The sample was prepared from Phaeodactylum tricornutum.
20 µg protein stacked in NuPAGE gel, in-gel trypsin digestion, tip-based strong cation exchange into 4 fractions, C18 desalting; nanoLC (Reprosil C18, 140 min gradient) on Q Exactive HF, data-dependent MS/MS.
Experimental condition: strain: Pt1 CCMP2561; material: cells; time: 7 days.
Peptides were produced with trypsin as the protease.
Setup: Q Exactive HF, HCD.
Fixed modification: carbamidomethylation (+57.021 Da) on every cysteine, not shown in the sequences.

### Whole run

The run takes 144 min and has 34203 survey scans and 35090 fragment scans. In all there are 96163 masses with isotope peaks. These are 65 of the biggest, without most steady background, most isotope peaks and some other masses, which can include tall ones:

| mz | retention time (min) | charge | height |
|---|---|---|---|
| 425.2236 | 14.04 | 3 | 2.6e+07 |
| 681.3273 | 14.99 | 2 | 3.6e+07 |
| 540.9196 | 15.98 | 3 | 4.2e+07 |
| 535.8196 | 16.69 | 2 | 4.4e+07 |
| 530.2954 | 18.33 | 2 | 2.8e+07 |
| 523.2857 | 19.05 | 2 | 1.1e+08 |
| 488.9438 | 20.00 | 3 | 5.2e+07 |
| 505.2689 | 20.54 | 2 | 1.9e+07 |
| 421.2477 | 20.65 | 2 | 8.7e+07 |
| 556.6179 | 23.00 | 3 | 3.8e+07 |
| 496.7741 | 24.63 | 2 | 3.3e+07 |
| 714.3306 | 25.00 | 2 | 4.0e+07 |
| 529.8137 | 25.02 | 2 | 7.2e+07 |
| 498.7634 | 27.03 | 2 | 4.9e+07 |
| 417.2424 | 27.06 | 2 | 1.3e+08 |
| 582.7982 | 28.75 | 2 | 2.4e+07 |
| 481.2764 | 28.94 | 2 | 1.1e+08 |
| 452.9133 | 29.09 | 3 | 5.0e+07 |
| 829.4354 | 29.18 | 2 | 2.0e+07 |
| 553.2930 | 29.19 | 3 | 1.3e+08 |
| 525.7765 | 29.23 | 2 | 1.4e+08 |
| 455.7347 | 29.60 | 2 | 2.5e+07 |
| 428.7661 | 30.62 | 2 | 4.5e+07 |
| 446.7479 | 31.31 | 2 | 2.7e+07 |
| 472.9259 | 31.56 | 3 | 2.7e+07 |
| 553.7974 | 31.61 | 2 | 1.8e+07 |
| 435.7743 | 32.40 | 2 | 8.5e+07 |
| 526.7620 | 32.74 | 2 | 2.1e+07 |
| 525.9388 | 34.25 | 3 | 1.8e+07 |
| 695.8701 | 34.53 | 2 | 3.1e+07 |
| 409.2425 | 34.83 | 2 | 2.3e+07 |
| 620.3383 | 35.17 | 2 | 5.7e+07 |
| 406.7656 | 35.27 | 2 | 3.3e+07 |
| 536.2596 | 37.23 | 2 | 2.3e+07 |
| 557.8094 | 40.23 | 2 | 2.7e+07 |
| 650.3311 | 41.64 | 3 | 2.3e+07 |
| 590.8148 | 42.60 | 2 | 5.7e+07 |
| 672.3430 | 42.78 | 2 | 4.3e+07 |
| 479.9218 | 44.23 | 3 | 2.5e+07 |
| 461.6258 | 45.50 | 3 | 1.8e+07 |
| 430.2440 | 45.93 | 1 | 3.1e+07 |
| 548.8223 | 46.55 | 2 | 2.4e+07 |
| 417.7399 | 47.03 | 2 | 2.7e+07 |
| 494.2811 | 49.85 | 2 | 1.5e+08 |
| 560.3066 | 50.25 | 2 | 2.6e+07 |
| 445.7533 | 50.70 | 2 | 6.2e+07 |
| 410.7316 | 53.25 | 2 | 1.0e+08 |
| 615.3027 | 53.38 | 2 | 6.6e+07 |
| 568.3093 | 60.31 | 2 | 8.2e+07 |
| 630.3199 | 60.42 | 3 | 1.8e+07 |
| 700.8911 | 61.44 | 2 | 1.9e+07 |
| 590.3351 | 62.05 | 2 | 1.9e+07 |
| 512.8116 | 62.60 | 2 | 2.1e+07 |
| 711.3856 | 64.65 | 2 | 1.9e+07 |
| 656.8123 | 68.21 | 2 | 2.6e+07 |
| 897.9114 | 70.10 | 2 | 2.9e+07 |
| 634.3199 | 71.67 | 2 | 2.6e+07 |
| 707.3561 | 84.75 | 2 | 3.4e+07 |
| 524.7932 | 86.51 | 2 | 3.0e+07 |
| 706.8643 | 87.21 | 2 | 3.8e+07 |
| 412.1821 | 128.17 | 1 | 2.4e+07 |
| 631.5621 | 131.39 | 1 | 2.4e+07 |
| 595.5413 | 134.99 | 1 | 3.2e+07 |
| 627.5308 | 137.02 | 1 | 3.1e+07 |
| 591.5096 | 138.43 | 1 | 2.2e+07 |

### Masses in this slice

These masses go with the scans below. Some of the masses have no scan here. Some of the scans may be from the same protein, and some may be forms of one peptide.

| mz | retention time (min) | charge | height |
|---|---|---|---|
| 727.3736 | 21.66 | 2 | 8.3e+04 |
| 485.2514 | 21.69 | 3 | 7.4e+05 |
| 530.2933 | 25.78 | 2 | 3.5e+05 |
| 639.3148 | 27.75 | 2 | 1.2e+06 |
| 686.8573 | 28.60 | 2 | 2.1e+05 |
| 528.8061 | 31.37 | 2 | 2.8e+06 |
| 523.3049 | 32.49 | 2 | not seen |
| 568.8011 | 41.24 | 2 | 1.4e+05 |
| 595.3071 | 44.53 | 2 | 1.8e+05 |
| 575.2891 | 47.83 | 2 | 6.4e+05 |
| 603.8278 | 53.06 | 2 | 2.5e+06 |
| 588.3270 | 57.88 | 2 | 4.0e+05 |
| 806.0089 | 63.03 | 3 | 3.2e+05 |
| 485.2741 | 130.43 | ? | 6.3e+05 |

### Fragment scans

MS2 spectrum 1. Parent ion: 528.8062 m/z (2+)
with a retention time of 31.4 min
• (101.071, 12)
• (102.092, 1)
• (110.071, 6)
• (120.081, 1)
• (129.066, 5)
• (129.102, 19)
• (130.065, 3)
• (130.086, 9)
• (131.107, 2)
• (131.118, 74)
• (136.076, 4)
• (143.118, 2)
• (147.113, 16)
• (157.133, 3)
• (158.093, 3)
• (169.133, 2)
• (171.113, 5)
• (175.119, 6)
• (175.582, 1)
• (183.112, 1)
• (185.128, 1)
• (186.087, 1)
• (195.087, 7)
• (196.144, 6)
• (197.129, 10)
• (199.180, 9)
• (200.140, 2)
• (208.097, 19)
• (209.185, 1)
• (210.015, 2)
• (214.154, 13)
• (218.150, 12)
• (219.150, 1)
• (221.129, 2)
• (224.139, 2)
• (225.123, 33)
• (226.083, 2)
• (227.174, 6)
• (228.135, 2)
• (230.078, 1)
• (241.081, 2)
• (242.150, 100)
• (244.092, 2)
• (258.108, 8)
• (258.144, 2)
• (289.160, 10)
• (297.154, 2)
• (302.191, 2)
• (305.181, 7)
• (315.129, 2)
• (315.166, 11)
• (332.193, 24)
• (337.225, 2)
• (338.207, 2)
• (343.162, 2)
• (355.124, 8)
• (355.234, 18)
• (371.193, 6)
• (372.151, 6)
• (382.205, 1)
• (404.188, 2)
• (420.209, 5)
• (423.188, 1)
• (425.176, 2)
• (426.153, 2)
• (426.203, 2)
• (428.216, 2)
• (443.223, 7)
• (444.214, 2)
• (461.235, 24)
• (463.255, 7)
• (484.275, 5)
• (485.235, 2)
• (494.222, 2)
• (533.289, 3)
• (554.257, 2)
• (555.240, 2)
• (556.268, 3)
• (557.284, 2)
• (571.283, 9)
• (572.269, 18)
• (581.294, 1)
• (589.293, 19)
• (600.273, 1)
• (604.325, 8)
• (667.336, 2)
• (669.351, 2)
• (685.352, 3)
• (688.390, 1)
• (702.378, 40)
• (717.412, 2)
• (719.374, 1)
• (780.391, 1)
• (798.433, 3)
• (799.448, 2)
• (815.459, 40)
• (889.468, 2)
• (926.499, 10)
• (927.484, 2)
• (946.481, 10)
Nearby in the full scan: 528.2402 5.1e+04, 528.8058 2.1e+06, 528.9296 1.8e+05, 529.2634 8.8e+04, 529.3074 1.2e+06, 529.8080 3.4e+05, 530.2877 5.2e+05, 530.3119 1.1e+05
Possible identities:
1. LQIEGLVER [0.50]
Source protein: arginine--tRNA ligase (PHATRDRAFT_36013, B7G052), if the peptide is right
Peak identities:
242.15: b2
815.46: y7
702.38: y6
225.12: b2-NH3
355.23: b3
214.15: a2
101.07: imm Q
926.50: y8-NH3
463.26: y8-H2O++
175.12: y1
371.19: int(QIE)
484.28: b4
798.43: y7-NH3
685.35: y6-NH3
158.09: y1-NH3
338.21: b3-NH3
224.14: b2-H2O
337.23: b3-H2O
428.22: int(QIEG)

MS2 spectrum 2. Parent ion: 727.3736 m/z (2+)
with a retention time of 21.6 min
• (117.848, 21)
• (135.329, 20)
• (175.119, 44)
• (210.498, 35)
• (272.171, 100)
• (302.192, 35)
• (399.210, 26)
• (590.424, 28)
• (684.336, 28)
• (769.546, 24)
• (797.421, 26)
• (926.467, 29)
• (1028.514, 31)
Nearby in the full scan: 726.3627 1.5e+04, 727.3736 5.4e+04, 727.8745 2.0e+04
Possible identities:
1. IGAGQTELDAVHSR [0.90]
Source protein: Probable methylthioribulose-1-phosphate dehydratase (PHATRDRAFT_31147, B7GDY8)
Peak identities:
175.12: y1
926.47: y8
684.34: y6
399.21: y3
797.42: y7

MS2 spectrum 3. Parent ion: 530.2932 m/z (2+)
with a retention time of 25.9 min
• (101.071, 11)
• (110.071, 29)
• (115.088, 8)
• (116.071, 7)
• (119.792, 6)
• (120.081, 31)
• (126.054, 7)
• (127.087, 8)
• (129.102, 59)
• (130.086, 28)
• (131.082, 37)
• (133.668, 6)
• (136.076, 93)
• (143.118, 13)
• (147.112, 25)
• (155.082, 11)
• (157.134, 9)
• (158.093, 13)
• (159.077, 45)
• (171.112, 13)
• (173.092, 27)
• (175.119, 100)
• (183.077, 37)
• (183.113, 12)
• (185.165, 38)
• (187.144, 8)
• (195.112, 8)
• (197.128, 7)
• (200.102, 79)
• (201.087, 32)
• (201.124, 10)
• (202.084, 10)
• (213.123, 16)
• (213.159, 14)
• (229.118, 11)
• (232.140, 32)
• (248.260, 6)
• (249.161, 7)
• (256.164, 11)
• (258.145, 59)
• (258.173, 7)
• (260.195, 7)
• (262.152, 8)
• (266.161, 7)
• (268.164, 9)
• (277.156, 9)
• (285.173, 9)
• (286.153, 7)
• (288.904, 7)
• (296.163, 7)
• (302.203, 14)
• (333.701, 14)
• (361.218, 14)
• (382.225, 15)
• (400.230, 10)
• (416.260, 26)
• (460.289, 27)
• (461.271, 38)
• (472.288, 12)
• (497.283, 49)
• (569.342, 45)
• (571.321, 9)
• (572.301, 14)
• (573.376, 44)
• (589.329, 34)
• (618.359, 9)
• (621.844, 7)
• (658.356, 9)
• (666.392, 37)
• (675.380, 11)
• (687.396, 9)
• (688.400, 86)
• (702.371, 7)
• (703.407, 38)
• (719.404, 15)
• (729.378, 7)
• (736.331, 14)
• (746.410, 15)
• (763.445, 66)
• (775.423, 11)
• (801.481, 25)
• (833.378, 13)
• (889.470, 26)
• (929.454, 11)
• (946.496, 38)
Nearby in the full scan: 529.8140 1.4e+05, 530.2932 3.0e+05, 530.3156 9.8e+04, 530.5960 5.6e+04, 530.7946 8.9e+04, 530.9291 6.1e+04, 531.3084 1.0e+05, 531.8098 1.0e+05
Possible identities:
1. LGNSDLVVSR [0.99]
Source protein: NADP-dependent oxidoreductase domain-containing protein (PHATRDRAFT_42373, B7GDN9)
Peak identities:
175.12: y1
688.40: y6
573.38: y5
946.50: y9
460.29: y4
889.47: y8
361.22: y3
158.09: y1-NH3
143.12: a2
171.11: b2
775.42: y7
929.45: y9-NH3
262.15: y2

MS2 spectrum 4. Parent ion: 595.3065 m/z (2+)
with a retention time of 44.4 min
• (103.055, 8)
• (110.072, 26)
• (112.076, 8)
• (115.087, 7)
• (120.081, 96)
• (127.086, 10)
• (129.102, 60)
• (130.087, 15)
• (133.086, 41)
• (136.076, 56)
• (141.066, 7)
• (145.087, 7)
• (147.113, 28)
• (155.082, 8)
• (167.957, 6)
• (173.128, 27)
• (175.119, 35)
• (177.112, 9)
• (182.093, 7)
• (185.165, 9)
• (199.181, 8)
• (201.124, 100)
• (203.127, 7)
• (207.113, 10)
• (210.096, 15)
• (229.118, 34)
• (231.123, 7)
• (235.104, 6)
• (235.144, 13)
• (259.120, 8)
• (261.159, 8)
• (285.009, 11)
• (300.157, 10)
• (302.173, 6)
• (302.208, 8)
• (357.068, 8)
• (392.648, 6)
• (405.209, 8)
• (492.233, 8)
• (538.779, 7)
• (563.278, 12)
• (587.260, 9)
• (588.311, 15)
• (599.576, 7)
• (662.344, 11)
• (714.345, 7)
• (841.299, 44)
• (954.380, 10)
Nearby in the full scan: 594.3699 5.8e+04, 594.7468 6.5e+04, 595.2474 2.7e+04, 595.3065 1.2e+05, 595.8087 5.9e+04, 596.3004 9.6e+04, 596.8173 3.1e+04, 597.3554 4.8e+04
Possible identities:
1. DIADIVASSGNK [0.99]
Source protein: Prohibitin (PHATRDRAFT_12799, B7G0J8)
Peak identities:
201.12: a2
129.10: y1-H2O
229.12: b2
147.11: y1
130.09: y1-NH3
563.28: y6
662.34: y7
300.16: b3
261.16: y2
405.21: y4

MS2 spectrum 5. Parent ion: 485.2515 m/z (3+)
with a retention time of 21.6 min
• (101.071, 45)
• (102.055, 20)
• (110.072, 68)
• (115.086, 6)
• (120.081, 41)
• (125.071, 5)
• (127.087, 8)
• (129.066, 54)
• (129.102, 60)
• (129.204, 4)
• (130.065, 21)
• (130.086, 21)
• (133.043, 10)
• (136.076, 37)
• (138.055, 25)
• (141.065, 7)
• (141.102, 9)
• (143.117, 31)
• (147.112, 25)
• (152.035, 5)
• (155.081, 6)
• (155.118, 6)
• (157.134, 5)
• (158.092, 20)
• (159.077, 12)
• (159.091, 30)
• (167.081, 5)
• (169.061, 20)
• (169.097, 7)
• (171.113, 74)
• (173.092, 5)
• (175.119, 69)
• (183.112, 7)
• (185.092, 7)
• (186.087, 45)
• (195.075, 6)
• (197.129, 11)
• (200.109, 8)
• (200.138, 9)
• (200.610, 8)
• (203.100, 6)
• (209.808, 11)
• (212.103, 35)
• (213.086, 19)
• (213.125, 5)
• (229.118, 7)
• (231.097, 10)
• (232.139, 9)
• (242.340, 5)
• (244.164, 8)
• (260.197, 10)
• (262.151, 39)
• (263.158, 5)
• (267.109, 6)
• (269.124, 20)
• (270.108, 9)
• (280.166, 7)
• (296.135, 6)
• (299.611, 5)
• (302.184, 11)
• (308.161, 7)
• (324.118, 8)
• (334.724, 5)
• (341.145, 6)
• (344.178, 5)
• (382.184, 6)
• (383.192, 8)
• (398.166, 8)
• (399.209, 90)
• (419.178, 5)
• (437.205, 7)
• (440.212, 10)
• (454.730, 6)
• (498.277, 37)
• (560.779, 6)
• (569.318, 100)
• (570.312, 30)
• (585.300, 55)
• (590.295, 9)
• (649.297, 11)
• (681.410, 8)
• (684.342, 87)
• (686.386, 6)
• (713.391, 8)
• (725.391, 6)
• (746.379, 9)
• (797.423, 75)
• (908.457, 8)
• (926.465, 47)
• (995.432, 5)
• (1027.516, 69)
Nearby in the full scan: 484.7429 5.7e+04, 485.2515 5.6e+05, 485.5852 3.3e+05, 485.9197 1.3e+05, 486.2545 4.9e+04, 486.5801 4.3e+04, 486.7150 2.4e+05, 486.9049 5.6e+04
The same neutral mass as scan 2, at another charge and at about the same time. Recurring here: that scan's y1, y3, y6, y7 and y8.
Possible identities:
1. IGAGQTELDAVHSR [0.99]
Source protein: Probable methylthioribulose-1-phosphate dehydratase (PHATRDRAFT_31147, B7GDY8)
Peak identities:
569.32: y5
399.21: y3
684.34: y6
797.42: y7
171.11: b2
1027.52: y9
175.12: y1
110.07: imm H
129.07: int(GA)
926.47: y8
101.07: imm Q
186.09: int(GQ)
262.15: y2
498.28: y4
143.12: a2
102.06: imm E
158.09: y1-NH3
213.09: int(TE-H2O)
231.10: int(TE)
200.11: y3++
908.46: y8-H2O
229.12: int(LD)
382.18: y3-NH3
203.10: int(TE-CO)
454.73: y8-H2O++

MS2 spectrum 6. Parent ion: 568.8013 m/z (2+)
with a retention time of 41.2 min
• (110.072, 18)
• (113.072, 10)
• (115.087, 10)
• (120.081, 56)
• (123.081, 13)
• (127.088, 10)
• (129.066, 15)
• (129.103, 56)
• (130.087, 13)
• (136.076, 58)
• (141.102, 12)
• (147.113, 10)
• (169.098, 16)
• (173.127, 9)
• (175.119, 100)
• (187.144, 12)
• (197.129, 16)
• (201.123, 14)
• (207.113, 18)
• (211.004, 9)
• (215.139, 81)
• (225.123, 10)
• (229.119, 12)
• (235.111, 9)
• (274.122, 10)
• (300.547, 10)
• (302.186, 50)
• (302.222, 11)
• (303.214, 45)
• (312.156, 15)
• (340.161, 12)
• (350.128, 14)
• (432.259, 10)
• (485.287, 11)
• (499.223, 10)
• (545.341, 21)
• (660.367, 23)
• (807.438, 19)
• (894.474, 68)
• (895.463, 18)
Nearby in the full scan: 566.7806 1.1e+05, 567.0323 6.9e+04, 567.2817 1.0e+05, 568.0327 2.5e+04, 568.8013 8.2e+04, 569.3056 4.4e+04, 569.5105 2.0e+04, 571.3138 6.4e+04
Possible identities:
1. EISFDLEKR [0.99]
Source protein: Prohibitin (PHATRDRAFT_12799, B7G0J8)
Peak identities:
175.12: y1
215.14: a2
894.47: y7
120.08: imm F
303.21: y2
660.37: y5
545.34: y4
807.44: y6
312.16: b3-H2O
201.12: int(IS)
229.12: int(DL)
225.12: b2-H2O
432.26: y3
173.13: int(IS-CO)

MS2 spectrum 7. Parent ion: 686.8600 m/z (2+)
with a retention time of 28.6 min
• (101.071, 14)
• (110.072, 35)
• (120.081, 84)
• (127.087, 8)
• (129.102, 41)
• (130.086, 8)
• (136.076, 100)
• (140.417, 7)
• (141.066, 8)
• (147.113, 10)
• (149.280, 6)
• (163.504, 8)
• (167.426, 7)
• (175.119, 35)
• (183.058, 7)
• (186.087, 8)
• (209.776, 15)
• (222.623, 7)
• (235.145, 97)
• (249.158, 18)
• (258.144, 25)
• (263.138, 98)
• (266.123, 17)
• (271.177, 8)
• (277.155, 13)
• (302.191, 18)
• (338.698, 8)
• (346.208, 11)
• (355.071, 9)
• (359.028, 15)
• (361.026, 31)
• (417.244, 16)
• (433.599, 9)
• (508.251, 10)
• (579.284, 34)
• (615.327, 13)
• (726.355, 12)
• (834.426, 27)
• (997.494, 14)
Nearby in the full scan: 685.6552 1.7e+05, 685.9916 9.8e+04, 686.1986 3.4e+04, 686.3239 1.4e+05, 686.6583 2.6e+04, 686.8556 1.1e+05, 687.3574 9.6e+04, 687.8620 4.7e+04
Possible identities:
1. VYIYSSGSVAAQK [0.99]
Source protein: Probable methylthioribulose-1-phosphate dehydratase (PHATRDRAFT_31147, B7GDY8)
Peak identities:
136.08: imm Y
263.14: b2
235.15: a2
129.10: y1-H2O
834.43: y9
258.14: y2-NH3
249.16: int(YI-CO)
417.24: y4
101.07: imm Q
997.49: y10
277.16: int(YI)
346.21: y3
147.11: y1
130.09: y1-NH3

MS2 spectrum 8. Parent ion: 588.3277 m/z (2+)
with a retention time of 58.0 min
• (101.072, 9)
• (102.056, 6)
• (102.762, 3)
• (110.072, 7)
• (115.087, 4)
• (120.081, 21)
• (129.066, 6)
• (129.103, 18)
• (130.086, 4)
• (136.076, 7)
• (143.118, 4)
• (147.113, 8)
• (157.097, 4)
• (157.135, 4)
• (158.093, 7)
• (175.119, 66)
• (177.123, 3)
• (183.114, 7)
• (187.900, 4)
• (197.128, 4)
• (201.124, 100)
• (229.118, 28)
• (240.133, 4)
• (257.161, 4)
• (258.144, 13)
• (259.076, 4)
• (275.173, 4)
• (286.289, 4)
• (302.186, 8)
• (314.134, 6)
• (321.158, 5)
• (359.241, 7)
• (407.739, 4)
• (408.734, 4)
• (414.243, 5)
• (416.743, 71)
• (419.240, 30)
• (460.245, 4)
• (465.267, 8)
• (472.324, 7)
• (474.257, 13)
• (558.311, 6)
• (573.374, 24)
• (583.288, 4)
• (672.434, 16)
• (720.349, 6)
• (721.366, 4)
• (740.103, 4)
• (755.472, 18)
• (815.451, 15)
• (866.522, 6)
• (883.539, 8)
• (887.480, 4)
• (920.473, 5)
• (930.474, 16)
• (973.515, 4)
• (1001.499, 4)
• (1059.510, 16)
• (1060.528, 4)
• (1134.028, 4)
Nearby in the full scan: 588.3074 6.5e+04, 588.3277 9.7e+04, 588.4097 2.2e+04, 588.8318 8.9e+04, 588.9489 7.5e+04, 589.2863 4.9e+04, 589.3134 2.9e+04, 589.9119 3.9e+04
Possible identities:
1. DLQM(+15.99)VTIAIR [0.99]
Source protein: Prohibitin (PHATRDRAFT_12799, B7G0J8)
Peak identities:
201.12: a2
175.12: y1
229.12: b2
573.37: y5
755.47: y7-CH4SO
672.43: y6
101.07: imm Q
465.27: y8-H2O++
883.54: y8-CH4SO
472.32: y4
359.24: y3
158.09: y1-NH3

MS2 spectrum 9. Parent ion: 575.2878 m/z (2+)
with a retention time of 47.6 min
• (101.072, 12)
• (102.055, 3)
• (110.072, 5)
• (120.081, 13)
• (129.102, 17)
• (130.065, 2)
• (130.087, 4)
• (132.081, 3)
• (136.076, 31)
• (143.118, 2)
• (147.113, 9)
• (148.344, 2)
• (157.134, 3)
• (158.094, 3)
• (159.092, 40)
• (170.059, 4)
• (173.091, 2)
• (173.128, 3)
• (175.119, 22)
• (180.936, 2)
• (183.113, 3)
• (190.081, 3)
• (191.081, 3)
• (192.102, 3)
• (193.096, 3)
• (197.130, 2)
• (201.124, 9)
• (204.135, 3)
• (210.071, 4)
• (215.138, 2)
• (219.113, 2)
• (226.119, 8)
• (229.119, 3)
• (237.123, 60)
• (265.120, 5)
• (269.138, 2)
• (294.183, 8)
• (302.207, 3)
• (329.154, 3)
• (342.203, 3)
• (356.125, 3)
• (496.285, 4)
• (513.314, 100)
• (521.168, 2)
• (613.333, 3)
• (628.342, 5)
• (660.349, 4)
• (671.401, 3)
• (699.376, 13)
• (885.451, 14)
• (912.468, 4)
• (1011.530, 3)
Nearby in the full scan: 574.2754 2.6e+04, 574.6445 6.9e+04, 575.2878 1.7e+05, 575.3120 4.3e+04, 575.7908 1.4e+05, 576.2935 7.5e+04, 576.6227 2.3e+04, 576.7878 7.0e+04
Possible identities:
1. TYWADPQLR [0.99]
Source protein: 2-hydroxyacid dehydrogenase (PHATRDRAFT_48946, B7G8Z0)
Peak identities:
513.31: y4
237.12: a2
159.09: imm W
136.08: imm Y
175.12: y1
885.45: y7
699.38: y6
101.07: imm Q
226.12: int(PQ)
265.12: b2
628.34: y5
496.29: y4-NH3
158.09: y1-NH3

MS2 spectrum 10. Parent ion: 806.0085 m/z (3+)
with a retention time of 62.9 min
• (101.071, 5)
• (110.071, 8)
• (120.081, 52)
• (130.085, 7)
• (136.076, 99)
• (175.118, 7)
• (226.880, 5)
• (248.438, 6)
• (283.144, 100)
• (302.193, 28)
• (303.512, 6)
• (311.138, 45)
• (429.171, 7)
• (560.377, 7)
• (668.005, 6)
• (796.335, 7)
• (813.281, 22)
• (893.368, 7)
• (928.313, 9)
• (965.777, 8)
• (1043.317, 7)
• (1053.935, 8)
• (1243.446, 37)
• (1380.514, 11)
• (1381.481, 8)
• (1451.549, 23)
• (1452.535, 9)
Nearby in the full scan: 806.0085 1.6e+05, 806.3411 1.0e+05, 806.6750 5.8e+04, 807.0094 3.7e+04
Possible identities:
1. YFIGDQQIAHSLDDASCCCR [0.90]
Source protein: Phospholipid scramblase (PLS1, B7GC30)
Peak identities:
283.14: a2
136.08: imm Y
120.08: imm F
311.14: b2
1243.45: y10
1451.55: y12
813.28: y6
1380.51: y11
928.31: y7
110.07: imm H
175.12: y1
1043.32: y8
429.17: int(GDQQ)
101.07: imm Q

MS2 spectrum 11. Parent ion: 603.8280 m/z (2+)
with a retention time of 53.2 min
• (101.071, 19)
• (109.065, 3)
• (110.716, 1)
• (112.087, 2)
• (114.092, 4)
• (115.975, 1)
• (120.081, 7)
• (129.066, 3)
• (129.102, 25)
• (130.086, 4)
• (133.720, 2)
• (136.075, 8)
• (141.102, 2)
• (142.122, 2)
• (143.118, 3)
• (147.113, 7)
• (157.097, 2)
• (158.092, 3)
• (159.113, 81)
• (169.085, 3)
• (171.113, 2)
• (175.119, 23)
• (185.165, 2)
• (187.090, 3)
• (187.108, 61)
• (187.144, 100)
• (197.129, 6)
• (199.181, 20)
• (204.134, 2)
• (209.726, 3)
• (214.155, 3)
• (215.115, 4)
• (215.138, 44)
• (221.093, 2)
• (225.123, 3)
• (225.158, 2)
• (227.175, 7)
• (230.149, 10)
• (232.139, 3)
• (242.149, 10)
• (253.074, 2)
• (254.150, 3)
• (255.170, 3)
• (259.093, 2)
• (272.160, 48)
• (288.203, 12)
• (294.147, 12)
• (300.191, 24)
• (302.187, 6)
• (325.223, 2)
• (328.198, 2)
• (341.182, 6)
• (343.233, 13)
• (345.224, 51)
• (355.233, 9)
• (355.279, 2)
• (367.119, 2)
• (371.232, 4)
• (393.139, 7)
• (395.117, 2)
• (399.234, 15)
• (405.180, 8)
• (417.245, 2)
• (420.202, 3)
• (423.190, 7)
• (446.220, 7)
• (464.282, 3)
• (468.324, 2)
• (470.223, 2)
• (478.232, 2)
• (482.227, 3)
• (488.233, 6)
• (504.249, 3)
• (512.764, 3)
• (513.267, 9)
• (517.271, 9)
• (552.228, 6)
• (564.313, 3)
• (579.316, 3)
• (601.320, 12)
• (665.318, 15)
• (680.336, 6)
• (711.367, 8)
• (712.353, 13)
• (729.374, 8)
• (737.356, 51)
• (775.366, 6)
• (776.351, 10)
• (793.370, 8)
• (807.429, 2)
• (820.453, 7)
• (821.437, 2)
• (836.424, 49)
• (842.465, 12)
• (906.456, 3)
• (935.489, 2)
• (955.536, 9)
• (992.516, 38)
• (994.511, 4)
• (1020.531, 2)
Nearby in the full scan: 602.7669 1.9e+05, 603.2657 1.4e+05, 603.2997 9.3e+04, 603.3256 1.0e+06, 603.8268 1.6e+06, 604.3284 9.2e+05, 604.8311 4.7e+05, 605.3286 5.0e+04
Possible identities:
1. TLGVVGYGDIGR [0.99]
Source protein: 2-hydroxyacid dehydrogenase (PHATRDRAFT_48946, B7G8Z0)
Peak identities:
187.14: a2
737.36: y7
345.22: y3
836.42: y8
272.16: b3
215.14: b2
992.52: y10
129.10: int(GV-CO)
175.12: y1
343.23: a4
517.27: y5
136.08: imm Y
393.14: int(GYGD)
197.13: b2-H2O
680.34: y6
215.12: y2-NH3
371.23: b4
158.09: y1-NH3
232.14: y2
254.15: b3-H2O
143.12: int(LG-CO)
935.49: y9
157.10: int(GV)
328.20: y3-NH3
221.09: int(GY)
112.09: imm R-NH3
171.11: int(LG)

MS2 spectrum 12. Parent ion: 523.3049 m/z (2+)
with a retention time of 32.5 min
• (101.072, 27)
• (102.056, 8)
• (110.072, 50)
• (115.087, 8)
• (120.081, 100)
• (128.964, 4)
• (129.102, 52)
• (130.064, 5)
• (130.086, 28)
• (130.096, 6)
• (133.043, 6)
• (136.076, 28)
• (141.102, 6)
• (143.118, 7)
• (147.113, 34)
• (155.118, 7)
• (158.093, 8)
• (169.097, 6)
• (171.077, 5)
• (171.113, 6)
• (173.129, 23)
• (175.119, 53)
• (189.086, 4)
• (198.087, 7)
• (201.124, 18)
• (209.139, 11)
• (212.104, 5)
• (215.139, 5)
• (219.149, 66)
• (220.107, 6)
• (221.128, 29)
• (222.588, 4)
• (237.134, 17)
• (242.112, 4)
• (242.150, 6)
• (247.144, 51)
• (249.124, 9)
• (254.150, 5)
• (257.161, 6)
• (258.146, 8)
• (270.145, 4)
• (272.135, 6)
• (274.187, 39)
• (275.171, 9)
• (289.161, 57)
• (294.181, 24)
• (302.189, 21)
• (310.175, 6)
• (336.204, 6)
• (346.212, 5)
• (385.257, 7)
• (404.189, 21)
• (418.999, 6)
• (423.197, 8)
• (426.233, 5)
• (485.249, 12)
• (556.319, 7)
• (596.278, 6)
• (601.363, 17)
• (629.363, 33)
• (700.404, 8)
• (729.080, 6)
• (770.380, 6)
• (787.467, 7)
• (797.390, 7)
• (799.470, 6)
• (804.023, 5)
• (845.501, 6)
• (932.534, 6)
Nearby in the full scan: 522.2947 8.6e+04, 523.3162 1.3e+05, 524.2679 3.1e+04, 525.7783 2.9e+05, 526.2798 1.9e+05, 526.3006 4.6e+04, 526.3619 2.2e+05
Possible identities:
1. VFVAPSGIQK [0.99]
Source protein: Probable methylthioribulose-1-phosphate dehydratase (PHATRDRAFT_31147, B7GDY8)
Peak identities:
120.08: imm F
219.15: a2
129.10: y1-H2O
247.14: b2
147.11: y1
629.36: y6
130.09: y1-NH3
101.07: imm Q
275.17: y2
258.15: y2-NH3
700.40: y7
799.47: y8
257.16: y2-H2O
346.21: b3
242.11: int(PSG)

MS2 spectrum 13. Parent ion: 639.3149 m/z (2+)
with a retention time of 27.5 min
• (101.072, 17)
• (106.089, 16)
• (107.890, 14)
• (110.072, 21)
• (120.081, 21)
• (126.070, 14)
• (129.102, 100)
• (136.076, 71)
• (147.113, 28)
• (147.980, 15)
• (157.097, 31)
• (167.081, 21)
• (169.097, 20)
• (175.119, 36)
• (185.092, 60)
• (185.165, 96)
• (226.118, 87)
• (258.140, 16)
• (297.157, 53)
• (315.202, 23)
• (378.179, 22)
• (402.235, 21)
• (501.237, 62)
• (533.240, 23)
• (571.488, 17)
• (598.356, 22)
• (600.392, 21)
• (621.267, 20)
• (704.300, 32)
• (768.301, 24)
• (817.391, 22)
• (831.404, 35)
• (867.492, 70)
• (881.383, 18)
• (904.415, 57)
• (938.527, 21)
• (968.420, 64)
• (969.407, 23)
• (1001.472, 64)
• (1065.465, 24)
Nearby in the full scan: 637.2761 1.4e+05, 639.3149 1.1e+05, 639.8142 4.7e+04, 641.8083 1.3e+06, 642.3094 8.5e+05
Possible identities:
1. VLPSIM(+15.99)NECAK [0.99]
Source protein: Prohibitin (PHATRDRAFT_12799, B7G0J8)
Peak identities:
129.10: y1-H2O
185.17: a2
968.42: y8
1001.47: y9-CH4SO
501.24: y9-CH4SO++
904.42: y8-CH4SO
704.30: y6-CH4SO
147.11: y1
768.30: y6
1065.47: y9
533.24: y9++
378.18: y3
817.39: y7-CH4SO
621.27: y5
881.38: y7

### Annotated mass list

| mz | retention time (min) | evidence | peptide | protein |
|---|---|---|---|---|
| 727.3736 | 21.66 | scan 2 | IGAGQTELDAVHSR | Probable methylthioribulose-1-phosphate dehydratase (B7GDY8) |
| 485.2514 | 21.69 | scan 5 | IGAGQTELDAVHSR | Probable methylthioribulose-1-phosphate dehydratase (B7GDY8) |
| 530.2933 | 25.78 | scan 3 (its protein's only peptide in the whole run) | LGNSDLVVSR | NADP-dependent oxidoreductase domain-containing protein (B7GDN9) (rests on one peptide) |
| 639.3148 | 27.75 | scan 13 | VLPSIM(+15.99)NECAK | Prohibitin (B7G0J8) |
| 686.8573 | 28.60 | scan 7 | VYIYSSGSVAAQK | Probable methylthioribulose-1-phosphate dehydratase (B7GDY8) |
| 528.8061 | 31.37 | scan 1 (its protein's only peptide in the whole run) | LQIEGLVER (only a guess) | arginine--tRNA ligase (B7G052), if the peptide is right (rests on one peptide) |
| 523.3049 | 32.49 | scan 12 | VFVAPSGIQK | Probable methylthioribulose-1-phosphate dehydratase (B7GDY8) |
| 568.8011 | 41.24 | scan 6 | EISFDLEKR | Prohibitin (B7G0J8) |
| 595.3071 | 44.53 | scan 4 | DIADIVASSGNK | Prohibitin (B7G0J8) |
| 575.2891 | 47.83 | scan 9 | TYWADPQLR | 2-hydroxyacid dehydrogenase (B7G8Z0) |
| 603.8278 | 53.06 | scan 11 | TLGVVGYGDIGR | 2-hydroxyacid dehydrogenase (B7G8Z0) |
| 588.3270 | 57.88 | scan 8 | DLQM(+15.99)VTIAIR | Prohibitin (B7G0J8) |
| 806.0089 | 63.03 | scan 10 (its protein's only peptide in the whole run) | YFIGDQQIAHSLDDASCCCR | PLS1 (rests on one peptide) |
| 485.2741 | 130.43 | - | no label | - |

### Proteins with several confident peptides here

- Scans 2, 5, 7 and 12: 3 peptides of Probable methylthioribulose-1-phosphate dehydratase (PHATRDRAFT_31147, B7GDY8). These scans cover residues 60-73, 130-139 and 449-461 of its 559 residues.
- Scans 4, 6, 8 and 13: 4 peptides of Prohibitin (PHATRDRAFT_12799, B7G0J8). These scans cover residues 60-69, 94-104, 125-133 and 221-232 of its 244 residues.
- Scans 9 and 11: 2 peptides of 2-hydroxyacid dehydrogenase (PHATRDRAFT_48946, B7G8Z0). These scans cover residues 46-54 and 235-246 of its 417 residues.